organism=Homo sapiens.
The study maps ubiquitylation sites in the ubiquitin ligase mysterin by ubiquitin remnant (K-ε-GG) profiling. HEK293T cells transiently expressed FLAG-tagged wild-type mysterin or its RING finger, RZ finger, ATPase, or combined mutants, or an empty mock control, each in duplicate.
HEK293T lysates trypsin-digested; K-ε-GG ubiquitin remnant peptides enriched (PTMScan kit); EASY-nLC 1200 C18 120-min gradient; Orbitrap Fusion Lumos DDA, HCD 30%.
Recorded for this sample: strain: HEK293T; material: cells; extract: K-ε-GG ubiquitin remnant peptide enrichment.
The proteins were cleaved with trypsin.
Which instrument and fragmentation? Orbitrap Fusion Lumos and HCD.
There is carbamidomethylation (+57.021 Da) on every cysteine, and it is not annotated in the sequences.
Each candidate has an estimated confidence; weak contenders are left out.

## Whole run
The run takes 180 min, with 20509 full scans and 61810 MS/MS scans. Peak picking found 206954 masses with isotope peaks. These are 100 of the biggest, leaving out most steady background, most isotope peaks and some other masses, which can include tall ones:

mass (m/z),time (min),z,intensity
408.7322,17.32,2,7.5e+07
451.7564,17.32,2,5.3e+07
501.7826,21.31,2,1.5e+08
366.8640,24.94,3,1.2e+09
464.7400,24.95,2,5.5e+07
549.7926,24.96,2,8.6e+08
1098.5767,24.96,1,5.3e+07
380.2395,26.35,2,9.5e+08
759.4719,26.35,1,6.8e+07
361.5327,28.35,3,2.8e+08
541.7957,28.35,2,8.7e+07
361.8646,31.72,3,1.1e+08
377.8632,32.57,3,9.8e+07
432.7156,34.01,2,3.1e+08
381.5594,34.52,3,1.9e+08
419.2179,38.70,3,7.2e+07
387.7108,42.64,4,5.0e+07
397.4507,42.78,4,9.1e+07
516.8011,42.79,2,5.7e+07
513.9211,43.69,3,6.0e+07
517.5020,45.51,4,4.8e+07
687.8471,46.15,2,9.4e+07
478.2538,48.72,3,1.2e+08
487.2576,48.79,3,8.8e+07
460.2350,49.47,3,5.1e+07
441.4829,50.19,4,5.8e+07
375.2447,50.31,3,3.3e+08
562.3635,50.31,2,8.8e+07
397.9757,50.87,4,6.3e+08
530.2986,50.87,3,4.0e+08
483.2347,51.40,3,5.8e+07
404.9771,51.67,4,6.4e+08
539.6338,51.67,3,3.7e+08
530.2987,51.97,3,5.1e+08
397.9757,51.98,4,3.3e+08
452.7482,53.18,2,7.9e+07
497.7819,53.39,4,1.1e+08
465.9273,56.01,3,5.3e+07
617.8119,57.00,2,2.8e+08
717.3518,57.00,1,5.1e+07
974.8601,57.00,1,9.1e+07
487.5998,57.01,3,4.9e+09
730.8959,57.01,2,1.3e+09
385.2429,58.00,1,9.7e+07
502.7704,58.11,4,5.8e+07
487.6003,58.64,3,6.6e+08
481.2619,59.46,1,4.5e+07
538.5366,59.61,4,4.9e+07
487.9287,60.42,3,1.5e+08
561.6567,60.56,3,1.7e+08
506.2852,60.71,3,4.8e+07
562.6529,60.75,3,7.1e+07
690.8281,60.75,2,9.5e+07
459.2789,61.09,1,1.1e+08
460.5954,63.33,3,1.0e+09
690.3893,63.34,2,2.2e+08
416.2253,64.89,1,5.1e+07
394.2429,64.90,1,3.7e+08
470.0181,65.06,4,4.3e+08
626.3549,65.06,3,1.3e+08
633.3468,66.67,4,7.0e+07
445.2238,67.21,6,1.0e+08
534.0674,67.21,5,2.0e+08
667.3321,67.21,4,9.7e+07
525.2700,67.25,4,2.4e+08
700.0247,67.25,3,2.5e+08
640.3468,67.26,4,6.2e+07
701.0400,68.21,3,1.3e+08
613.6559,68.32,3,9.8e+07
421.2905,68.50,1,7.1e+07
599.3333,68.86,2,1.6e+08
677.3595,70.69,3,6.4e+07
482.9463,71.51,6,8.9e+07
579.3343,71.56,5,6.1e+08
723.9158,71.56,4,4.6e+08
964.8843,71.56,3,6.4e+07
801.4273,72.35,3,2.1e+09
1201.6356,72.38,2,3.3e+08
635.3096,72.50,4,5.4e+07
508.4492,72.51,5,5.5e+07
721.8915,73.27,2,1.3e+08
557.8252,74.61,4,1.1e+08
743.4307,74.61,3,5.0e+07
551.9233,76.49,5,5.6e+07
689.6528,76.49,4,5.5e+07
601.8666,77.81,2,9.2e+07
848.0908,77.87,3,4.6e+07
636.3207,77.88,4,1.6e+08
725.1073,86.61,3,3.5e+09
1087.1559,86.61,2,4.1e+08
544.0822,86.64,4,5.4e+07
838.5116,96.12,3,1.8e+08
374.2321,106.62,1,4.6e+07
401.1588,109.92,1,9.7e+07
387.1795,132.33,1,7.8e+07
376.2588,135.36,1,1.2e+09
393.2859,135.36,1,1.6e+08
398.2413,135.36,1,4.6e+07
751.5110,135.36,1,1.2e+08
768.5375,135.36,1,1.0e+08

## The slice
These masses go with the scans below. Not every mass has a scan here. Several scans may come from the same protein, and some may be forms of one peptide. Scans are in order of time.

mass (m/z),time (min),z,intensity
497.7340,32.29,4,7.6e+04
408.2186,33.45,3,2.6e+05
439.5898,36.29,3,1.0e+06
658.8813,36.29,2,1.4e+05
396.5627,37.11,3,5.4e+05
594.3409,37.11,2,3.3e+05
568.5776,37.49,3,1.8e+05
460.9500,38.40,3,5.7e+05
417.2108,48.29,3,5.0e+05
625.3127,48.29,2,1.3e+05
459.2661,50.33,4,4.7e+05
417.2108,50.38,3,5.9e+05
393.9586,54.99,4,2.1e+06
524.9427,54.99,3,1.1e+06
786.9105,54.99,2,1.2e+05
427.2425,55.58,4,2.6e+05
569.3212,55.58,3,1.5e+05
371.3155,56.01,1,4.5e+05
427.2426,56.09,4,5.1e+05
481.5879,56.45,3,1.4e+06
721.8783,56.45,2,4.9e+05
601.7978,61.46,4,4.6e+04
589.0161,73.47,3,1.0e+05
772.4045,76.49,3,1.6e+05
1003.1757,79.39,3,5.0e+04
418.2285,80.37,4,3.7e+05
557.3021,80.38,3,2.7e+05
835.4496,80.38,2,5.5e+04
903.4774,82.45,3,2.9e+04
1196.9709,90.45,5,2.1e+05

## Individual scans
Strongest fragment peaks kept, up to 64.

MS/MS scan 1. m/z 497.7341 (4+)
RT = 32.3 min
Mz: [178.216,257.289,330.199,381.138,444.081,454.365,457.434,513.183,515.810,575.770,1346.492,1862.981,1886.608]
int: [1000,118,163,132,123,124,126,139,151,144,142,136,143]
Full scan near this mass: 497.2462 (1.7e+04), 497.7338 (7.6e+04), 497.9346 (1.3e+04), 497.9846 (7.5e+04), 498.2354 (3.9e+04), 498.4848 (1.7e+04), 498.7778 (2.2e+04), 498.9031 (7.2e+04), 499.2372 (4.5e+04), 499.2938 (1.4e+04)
Top hit: HMEDEDSDLKEGGKK(+114.04)R (unlikely) / HMEDEDSDLKEGGK(+114.04)KR (unlikely) / HMEDEDSDLK(+114.04)EGGKKR (unlikely)
Positional isomers that this scan does not fully resolve.
Matched peaks (best match): 330.199: y5++, 513.183: b4

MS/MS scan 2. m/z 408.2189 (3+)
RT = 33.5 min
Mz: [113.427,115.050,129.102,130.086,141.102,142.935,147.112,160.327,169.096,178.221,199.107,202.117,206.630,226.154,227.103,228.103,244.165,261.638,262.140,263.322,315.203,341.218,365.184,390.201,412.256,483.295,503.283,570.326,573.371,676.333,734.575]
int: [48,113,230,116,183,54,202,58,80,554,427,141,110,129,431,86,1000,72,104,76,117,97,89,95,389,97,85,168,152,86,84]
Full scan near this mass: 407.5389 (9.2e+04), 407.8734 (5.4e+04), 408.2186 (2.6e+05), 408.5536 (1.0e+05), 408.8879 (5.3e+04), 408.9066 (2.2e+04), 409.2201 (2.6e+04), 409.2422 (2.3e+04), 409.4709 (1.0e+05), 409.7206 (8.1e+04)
Top hit: PEPSK(+114.04)SAPAPK (confident)
Matched peaks: 244.165: y2, 227.103: b2, 199.107: a2, 412.256: y4, 129.102: y1-H2O, 147.112: y1, 141.102: internal AP-CO, 570.326: y6, 226.154: y2-H2O, 315.203: y3, 130.086: y1-NH3, 206.630: y4++, 483.295: y5, 169.096: internal AP

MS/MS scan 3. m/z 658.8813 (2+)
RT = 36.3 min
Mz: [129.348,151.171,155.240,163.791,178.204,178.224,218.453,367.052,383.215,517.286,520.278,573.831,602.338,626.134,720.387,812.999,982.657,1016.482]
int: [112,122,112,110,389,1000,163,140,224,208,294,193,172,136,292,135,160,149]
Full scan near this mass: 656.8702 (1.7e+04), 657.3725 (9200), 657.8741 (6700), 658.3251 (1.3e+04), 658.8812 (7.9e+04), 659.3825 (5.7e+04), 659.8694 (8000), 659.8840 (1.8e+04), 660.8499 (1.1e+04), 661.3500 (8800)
Top hit: LGLAK(+114.04)SIHHAR (confident)
Matched peaks: 520.278: y4, 720.387: y6, 383.215: y3, 517.286: y8++, 573.831: y9++, 602.338: y10++

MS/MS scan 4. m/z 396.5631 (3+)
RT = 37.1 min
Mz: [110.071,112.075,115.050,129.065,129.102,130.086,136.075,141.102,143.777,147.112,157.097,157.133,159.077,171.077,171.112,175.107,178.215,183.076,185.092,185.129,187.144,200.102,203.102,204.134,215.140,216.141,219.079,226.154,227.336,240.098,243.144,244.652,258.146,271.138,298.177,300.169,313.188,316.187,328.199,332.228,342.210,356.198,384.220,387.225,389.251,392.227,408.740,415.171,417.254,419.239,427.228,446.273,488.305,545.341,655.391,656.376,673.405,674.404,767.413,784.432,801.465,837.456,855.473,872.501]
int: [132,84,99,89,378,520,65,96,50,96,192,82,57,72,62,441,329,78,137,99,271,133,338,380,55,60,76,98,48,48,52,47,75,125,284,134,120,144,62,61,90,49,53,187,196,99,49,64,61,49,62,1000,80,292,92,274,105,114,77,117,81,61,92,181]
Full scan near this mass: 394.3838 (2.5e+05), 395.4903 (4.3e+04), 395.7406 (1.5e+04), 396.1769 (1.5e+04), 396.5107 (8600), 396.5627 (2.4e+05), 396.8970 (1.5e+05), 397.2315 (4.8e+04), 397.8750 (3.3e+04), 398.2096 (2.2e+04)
Top hit: TTIAQQVK(+114.04)GK (confident)
Matched peaks: 446.273: y3, 130.086: y1-NH3, 175.107: a2, 204.134: y2, 129.102: y1-H2O, 203.102: b2, 545.341: y4, 298.177: b3-H2O, 656.376: y5-NH3, 187.144: internal TI-CO, 387.225: b4, 872.501: y7, 316.187: b3, 185.092: b2-H2O, 300.169: internal K(+114.04)G, 200.102: internal AQ, 313.188: internal IAQ, 784.432: y6-NH3, 673.405: y5, 185.129: internal IA, 147.112: y1, 855.473: y7-NH3, 157.133: internal IA-CO, 801.465: y6, 427.228: internal AQQV, 215.140: internal TI

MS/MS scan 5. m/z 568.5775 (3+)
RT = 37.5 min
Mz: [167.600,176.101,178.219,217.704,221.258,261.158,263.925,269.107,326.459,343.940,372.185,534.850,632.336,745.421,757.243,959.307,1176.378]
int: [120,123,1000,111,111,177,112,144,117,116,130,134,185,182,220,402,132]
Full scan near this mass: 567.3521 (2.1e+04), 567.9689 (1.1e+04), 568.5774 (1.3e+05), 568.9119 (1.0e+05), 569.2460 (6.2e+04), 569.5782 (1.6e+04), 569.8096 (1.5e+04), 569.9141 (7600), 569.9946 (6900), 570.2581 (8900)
Top hit: HMEDEDSDLK(+114.04)EGGK (probable)
Matched peaks: 959.307: b8, 757.243: b6, 632.336: y5, 745.421: y6, 261.158: y3, 269.107: b2, 372.185: y4-H2O

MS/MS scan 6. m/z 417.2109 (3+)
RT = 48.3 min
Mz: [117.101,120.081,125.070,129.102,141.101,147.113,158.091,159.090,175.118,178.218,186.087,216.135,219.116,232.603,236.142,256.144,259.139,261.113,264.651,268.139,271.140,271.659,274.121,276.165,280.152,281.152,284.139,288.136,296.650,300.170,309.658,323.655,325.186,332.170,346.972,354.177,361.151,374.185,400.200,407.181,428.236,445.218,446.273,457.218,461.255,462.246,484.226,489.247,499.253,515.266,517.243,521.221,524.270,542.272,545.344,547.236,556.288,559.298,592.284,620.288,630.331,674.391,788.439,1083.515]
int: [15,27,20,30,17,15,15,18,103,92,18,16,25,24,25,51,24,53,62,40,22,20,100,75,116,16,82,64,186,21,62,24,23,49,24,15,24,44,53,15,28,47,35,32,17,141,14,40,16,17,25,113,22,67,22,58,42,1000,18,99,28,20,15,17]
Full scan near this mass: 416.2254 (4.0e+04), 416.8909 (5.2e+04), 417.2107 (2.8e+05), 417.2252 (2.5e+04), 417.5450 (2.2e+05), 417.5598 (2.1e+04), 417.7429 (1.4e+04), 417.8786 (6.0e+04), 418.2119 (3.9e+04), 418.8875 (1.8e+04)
Top hit: MK(+114.04)M(+15.99)VAPWTR (confident)
Matched peaks: 559.298: y4, 462.246: y3, 280.152: y4++, 521.221: b3, 175.118: y1, 620.288: b4, 284.139: internal PW, 276.165: y2, 542.272: y4-NH3, 288.136: internal WT, 261.113: b3++, 256.144: internal PW-CO, 445.218: y3-NH3, 374.185: b2, 556.288: b4-CH4SO, 489.247: internal K(+114.04)M(+15.99)V, 457.218: b3-CH4SO, 630.331: y5, 259.139: y2-NH3, 159.090: imm W, 158.091: y1-NH3

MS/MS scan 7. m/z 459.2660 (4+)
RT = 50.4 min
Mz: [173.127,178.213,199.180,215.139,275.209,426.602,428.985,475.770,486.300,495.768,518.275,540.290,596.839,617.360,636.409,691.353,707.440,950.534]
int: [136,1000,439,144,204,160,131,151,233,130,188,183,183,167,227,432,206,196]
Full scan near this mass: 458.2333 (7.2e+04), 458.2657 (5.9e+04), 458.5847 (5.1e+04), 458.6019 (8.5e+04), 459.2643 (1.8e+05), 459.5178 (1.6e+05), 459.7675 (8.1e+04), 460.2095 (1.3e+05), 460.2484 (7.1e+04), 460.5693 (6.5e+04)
Top hit: KGK(+114.04)LTLEDQATFIKK (possible) / K(+114.04)GKLTLEDQATFIKK (possible)
Positional isomers that this scan does not fully resolve.
Matched peaks (best match): 636.409: y5, 707.440: y6, 275.209: y2, 950.534: y8, 596.839: y10++, 540.290: y9++, 475.770: y8++

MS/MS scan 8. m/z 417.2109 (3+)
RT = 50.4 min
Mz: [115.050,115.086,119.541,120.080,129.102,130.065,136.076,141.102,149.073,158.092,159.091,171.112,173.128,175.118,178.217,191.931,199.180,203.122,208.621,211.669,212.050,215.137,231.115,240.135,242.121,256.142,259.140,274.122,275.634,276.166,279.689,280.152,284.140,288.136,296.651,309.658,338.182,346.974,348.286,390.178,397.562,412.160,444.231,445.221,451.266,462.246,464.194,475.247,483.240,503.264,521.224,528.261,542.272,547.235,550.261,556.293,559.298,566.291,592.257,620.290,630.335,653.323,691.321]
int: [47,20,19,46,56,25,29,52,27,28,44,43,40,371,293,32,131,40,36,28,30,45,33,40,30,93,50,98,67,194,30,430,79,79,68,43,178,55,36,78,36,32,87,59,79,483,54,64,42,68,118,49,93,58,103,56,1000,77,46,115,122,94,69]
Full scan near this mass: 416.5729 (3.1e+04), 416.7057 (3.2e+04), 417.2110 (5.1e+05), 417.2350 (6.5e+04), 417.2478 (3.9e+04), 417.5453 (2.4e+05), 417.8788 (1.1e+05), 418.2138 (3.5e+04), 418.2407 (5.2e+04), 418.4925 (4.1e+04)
The same precursor as scan 6, but 2 min later. A modification may sit on another residue here, which would move the fragments between the two sites. The peaks in common include scan 6's b3, b4, y1, y2, y3, y4, y4++ and y5.
Top hit: M(+15.99)K(+114.04)MVAPWTR (probable) / MK(+114.04)M(+15.99)VAPWTR (unlikely)
Positional isomers that this scan does not fully resolve.
Matched peaks (best match): 559.298: y4, 462.246: y3, 280.152: y4++, 175.118: y1, 276.166: y2, 630.335: y5, 521.224: b3, 620.290: b4, 542.272: y4-NH3, 256.142: internal PW-CO, 444.231: y3-H2O, 288.136: internal WT, 284.140: internal PW, 390.178: b2, 691.321: b5, 445.221: y3-NH3, 556.293: b4-CH4SO, 259.140: y2-NH3, 159.091: imm W, 171.112: internal VA, 203.122: internal MV-CO, 231.115: internal MV, 158.092: y1-NH3

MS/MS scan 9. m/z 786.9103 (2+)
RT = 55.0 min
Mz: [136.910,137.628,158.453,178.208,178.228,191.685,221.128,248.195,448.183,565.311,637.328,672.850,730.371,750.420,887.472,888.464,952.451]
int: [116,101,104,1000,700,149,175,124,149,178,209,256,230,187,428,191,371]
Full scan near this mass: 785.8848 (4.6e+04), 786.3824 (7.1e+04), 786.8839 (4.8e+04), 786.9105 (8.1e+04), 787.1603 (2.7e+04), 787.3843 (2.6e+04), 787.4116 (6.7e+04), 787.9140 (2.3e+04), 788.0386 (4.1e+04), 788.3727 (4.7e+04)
Top hit: LDSQK(+114.04)HIDFSLR (confident)
Matched peaks: 887.472: y7, 672.850: y10++, 730.371: y11++, 637.328: y5, 750.420: y6, 565.311: y8++

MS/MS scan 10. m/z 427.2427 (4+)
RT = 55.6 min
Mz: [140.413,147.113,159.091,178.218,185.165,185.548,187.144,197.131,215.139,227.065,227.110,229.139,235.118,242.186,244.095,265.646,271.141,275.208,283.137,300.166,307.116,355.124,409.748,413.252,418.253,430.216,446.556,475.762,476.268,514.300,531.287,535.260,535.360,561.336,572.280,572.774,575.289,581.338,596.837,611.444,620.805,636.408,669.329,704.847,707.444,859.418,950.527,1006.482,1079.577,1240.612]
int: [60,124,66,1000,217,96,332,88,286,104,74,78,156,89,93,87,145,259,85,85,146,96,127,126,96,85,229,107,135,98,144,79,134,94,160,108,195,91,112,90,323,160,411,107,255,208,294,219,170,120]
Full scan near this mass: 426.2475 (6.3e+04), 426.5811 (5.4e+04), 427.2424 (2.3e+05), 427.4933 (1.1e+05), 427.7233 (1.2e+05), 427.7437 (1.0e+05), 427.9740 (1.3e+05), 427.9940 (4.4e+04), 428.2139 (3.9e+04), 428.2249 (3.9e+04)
Top hit: GK(+114.04)LTLEDQATFIKK (confident)
Matched peaks: 950.527: y8, 275.208: y2, 707.444: y6, 1079.577: y9, 636.408: y5, 531.287: y9-H2O++, 535.360: y4, 409.748: y7-NH3++, 413.252: b3, 147.113: y1, 596.837: y10++, 475.762: y8++, 514.300: b4, 418.253: y7++, 300.166: b2, 283.137: b2-NH3

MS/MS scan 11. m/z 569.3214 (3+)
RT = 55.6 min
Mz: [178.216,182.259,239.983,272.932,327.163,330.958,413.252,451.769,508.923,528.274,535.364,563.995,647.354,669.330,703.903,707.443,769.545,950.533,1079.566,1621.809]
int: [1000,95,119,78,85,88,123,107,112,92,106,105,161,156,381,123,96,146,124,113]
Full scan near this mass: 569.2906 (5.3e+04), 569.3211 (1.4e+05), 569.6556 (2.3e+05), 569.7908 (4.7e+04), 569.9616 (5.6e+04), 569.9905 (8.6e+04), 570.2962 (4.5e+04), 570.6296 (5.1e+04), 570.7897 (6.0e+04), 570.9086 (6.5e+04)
Same neutral mass as scan 10, at another charge and at about the same time. Recurring here: that scan's b3, y4, y6, y8 and y9.
Top hit: GK(+114.04)LTLEDQATFIKK (probable)
Matched peaks: 703.903: y12++, 647.354: y11++, 950.533: y8, 1079.566: y9, 413.252: b3, 707.443: y6, 535.364: y4

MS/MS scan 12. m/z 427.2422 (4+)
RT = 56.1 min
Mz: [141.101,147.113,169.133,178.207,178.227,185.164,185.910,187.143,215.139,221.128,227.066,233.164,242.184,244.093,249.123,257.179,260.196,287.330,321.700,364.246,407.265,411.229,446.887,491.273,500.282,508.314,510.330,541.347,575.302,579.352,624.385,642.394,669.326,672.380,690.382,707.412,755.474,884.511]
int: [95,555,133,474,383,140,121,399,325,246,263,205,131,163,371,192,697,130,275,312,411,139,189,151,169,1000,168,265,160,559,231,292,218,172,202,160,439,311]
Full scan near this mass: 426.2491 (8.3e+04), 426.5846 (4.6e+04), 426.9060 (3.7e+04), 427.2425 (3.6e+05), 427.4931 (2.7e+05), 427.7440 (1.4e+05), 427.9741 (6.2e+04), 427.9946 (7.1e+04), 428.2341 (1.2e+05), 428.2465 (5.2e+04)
Top hit: KGK(+114.04)LTLEDQATFIK (likely) / K(+114.04)GKLTLEDQATFIK (unlikely)
Positional isomers that this scan does not fully resolve.
Matched peaks (best match): 508.314: y4, 260.196: y2, 579.352: y5, 147.113: y1, 755.474: b6, 407.265: y3, 187.143: internal LT-CO, 249.123: internal TF, 215.139: internal LT, 884.511: b7, 642.394: b5, 321.700: b5++, 541.347: b4, 221.128: internal TF-CO, 624.385: b5-H2O, 690.382: y6-NH3, 500.282: b8++, 244.093: internal DQ, 707.412: y6, 491.273: b8-H2O++, 411.229: b3-NH3, 242.184: y2-H2O

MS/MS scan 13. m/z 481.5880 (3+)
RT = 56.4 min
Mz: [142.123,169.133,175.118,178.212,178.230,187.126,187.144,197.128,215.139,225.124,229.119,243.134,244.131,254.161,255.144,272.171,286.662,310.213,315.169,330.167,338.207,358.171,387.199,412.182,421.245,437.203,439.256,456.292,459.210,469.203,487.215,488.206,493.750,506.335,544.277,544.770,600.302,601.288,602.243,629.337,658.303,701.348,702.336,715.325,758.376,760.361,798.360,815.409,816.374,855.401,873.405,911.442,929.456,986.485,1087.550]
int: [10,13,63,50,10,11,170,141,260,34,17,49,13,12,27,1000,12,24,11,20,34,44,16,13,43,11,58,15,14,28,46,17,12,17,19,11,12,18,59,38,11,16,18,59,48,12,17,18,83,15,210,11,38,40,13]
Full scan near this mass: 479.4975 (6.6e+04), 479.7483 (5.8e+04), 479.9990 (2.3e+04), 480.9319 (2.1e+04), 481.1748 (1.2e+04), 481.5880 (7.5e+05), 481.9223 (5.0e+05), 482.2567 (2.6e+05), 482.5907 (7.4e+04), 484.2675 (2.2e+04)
Top hit: ELLTLDEK(+114.04)DPR (confident)
Matched peaks: 272.171: y2, 215.139: a2, 873.405: y6, 175.118: y1, 602.243: internal DEK(+114.04)D, 439.256: b4-H2O, 243.134: b2, 758.376: y5, 487.215: internal DEK(+114.04), 358.171: internal K(+114.04)D, 986.485: y7, 629.337: y4, 225.124: b2-H2O, 338.207: b3-H2O, 469.203: internal DEK(+114.04)-H2O, 255.144: y2-NH3, 330.167: internal TLD, 544.277: y8++, 229.119: internal LD, 387.199: y3, 855.401: y6-H2O, 459.210: internal TLDE, 1087.550: y8, 493.750: y7++, 254.161: y2-H2O, 600.302: internal LDEK(+114.04), 315.169: y4++, 437.203: y6++

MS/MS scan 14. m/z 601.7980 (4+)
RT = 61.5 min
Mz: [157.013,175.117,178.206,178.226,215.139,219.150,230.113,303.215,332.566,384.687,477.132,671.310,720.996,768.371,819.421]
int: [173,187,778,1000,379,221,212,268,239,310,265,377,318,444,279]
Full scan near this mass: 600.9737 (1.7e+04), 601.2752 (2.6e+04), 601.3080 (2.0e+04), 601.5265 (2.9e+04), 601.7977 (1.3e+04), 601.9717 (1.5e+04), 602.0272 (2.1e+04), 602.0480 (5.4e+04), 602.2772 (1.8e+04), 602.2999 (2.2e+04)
Top hit: TQK(+114.04)TPPGLQHEYAAPADYFR (possible)
Matched peaks: 768.371: y6, 671.310: y5, 384.687: y6++, 230.113: b2, 175.117: y1

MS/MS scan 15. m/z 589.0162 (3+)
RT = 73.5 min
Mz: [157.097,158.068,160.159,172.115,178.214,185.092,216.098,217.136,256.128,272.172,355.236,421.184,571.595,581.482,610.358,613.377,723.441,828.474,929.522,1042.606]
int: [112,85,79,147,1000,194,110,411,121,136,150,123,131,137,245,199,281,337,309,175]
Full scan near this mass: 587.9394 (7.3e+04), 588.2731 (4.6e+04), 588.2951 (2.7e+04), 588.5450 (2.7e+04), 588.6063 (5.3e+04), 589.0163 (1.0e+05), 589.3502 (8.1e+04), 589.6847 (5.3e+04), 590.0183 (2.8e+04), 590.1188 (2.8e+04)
Top hit: SPALQILLTNTK(+114.04)VPR (confident)
Matched peaks: 828.474: y6, 929.522: y7, 723.441: b7, 610.358: b6, 613.377: y4, 185.092: b2, 1042.606: y8, 355.236: internal LQI, 272.172: y2, 256.128: b3, 157.097: a2, 216.098: internal TN

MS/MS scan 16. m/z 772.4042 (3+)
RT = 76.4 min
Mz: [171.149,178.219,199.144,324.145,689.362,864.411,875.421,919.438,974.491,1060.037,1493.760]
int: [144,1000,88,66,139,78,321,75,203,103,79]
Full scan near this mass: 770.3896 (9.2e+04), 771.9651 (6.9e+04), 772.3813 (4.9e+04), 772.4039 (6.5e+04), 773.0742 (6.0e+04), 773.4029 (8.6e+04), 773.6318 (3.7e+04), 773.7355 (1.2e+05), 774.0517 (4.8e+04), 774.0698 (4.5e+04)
Top hit: VVNGPEILNK(+114.04)YVGESEANIR (probable)
Matched peaks: 875.421: y8, 974.491: y9, 171.149: a2, 689.362: y6, 199.144: b2, 1493.760: y12

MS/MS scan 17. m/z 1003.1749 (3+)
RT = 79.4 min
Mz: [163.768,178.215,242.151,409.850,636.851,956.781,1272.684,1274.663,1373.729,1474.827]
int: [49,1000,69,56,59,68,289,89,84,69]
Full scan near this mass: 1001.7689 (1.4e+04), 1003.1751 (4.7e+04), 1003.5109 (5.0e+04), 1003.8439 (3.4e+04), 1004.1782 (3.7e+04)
Top hit: LQSLDTSFLEQGDVTTPTSEQVEK(+114.04)LK (possible)
Matched peaks: 1272.684: y10, 1373.729: y11, 242.151: b2, 636.851: y10++

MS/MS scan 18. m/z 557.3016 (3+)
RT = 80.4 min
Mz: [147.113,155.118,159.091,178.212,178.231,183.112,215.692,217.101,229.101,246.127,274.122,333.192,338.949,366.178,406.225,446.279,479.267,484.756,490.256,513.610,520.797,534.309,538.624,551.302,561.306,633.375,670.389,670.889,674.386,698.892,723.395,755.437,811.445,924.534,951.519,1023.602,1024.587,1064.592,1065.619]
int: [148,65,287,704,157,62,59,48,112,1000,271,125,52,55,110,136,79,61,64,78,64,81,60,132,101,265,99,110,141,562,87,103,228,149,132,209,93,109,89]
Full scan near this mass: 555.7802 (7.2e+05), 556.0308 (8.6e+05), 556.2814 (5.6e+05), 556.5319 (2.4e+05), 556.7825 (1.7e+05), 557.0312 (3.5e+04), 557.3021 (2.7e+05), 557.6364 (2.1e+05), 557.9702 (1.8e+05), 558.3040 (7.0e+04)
Top hit: CLMK(+114.04)VLHIDLWK (confident)
Matched peaks: 246.127: a2, 698.892: y10++, 159.091: imm W, 274.122: b2, 633.375: y9++, 811.445: y6, 1023.602: y8, 924.534: y7, 147.113: y1, 674.386: y5, 446.279: y3, 551.302: parent-H2O+++, 333.192: y2, 406.225: y6++, 755.437: y11++, 561.306: y4, 490.256: b7-NH3++, 366.178: internal HID

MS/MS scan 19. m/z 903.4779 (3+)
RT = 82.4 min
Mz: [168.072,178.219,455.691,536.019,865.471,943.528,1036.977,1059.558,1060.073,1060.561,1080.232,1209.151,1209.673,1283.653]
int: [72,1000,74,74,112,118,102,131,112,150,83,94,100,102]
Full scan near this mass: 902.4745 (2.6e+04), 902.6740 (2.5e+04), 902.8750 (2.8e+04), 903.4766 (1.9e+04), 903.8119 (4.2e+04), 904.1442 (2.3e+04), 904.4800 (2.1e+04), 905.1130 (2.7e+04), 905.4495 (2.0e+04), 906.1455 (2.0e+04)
Top hit: YQGK(+114.04)ADAPVALVVHMAPASVLVDSR (possible)
Matched peaks: 1060.561: b20++, 1059.558: y21++, 943.528: y9, 1209.151: y23++

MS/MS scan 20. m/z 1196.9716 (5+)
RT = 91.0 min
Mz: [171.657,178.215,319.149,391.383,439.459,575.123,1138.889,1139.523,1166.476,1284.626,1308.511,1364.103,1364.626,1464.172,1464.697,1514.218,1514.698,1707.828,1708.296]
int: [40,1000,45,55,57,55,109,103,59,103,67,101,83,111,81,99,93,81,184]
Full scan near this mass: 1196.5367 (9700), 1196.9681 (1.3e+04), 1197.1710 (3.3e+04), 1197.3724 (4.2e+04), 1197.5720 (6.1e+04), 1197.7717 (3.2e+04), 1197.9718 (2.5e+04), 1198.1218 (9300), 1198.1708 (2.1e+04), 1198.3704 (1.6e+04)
Top hit: none found

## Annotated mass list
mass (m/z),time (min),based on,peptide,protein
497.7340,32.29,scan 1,HMEDEDSDLKEGGKK(+114.04)R (only a guess),"CERK, if the peptide is right"
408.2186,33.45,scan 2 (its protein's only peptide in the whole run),PEPSK(+114.04)SAPAPK,H2BC15 (or a close relative) (rests on one peptide)
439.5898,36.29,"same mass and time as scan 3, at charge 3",LGLAK(+114.04)SIHHAR,RPS9
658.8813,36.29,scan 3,LGLAK(+114.04)SIHHAR,RPS9
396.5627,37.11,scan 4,TTIAQQVK(+114.04)GK,NSF
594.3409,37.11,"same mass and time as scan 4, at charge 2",TTIAQQVK(+114.04)GK,NSF
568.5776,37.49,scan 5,HMEDEDSDLK(+114.04)EGGK,CERK
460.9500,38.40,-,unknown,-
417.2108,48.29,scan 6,MK(+114.04)M(+15.99)VAPWTR,LAPTM4B
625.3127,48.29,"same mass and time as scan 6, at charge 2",MK(+114.04)M(+15.99)VAPWTR,LAPTM4B
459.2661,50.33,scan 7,KGK(+114.04)LTLEDQATFIKK (site uncertain),DAG1
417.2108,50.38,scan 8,M(+15.99)K(+114.04)MVAPWTR (site uncertain),LAPTM4B
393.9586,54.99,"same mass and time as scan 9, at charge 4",LDSQK(+114.04)HIDFSLR,RPS9
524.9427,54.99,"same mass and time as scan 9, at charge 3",LDSQK(+114.04)HIDFSLR,RPS9
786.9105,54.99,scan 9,LDSQK(+114.04)HIDFSLR,RPS9
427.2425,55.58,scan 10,GK(+114.04)LTLEDQATFIKK,DAG1
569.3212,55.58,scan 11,GK(+114.04)LTLEDQATFIKK,DAG1
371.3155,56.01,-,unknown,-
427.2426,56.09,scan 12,KGK(+114.04)LTLEDQATFIK (site uncertain),DAG1
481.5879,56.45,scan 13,ELLTLDEK(+114.04)DPR,RPS9
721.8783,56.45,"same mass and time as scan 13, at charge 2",ELLTLDEK(+114.04)DPR,RPS9
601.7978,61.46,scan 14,TQK(+114.04)TPPGLQHEYAAPADYFR (uncertain),"NUP58, if the peptide is right"
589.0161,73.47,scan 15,SPALQILLTNTK(+114.04)VPR,MVK
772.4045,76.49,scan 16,VVNGPEILNK(+114.04)YVGESEANIR,NSF
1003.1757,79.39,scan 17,LQSLDTSFLEQGDVTTPTSEQVEK(+114.04)LK (uncertain),"MVK, if the peptide is right"
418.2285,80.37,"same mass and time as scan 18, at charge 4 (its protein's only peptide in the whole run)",CLMK(+114.04)VLHIDLWK,CSTF3 (rests on one peptide)
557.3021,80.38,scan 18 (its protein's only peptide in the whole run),CLMK(+114.04)VLHIDLWK,CSTF3 (rests on one peptide)
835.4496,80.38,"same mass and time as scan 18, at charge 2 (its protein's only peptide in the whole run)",CLMK(+114.04)VLHIDLWK,CSTF3 (rests on one peptide)
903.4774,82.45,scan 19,YQGK(+114.04)ADAPVALVVHMAPASVLVDSR (uncertain),"ELAC2, if the peptide is right"
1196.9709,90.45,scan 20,unknown,-

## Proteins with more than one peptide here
- Scans 3, 9 and 13: 3 peptides of Small ribosomal subunit protein uS4 (RPS9, P46781). These scans cover residues 59-69, 117-127 and 151-162 of its 194 residues.
- Scans 4 and 16: 2 peptides of Vesicle-fusing ATPase (NSF, P46459). These scans cover residues 284-303 and 692-701 of its 744 residues.
- Scans 7, 10, 11 and 12: 3 peptides of Dystroglycan 1 (DAG1, Q14118). These scans cover residues 780-794 of its 895 residues.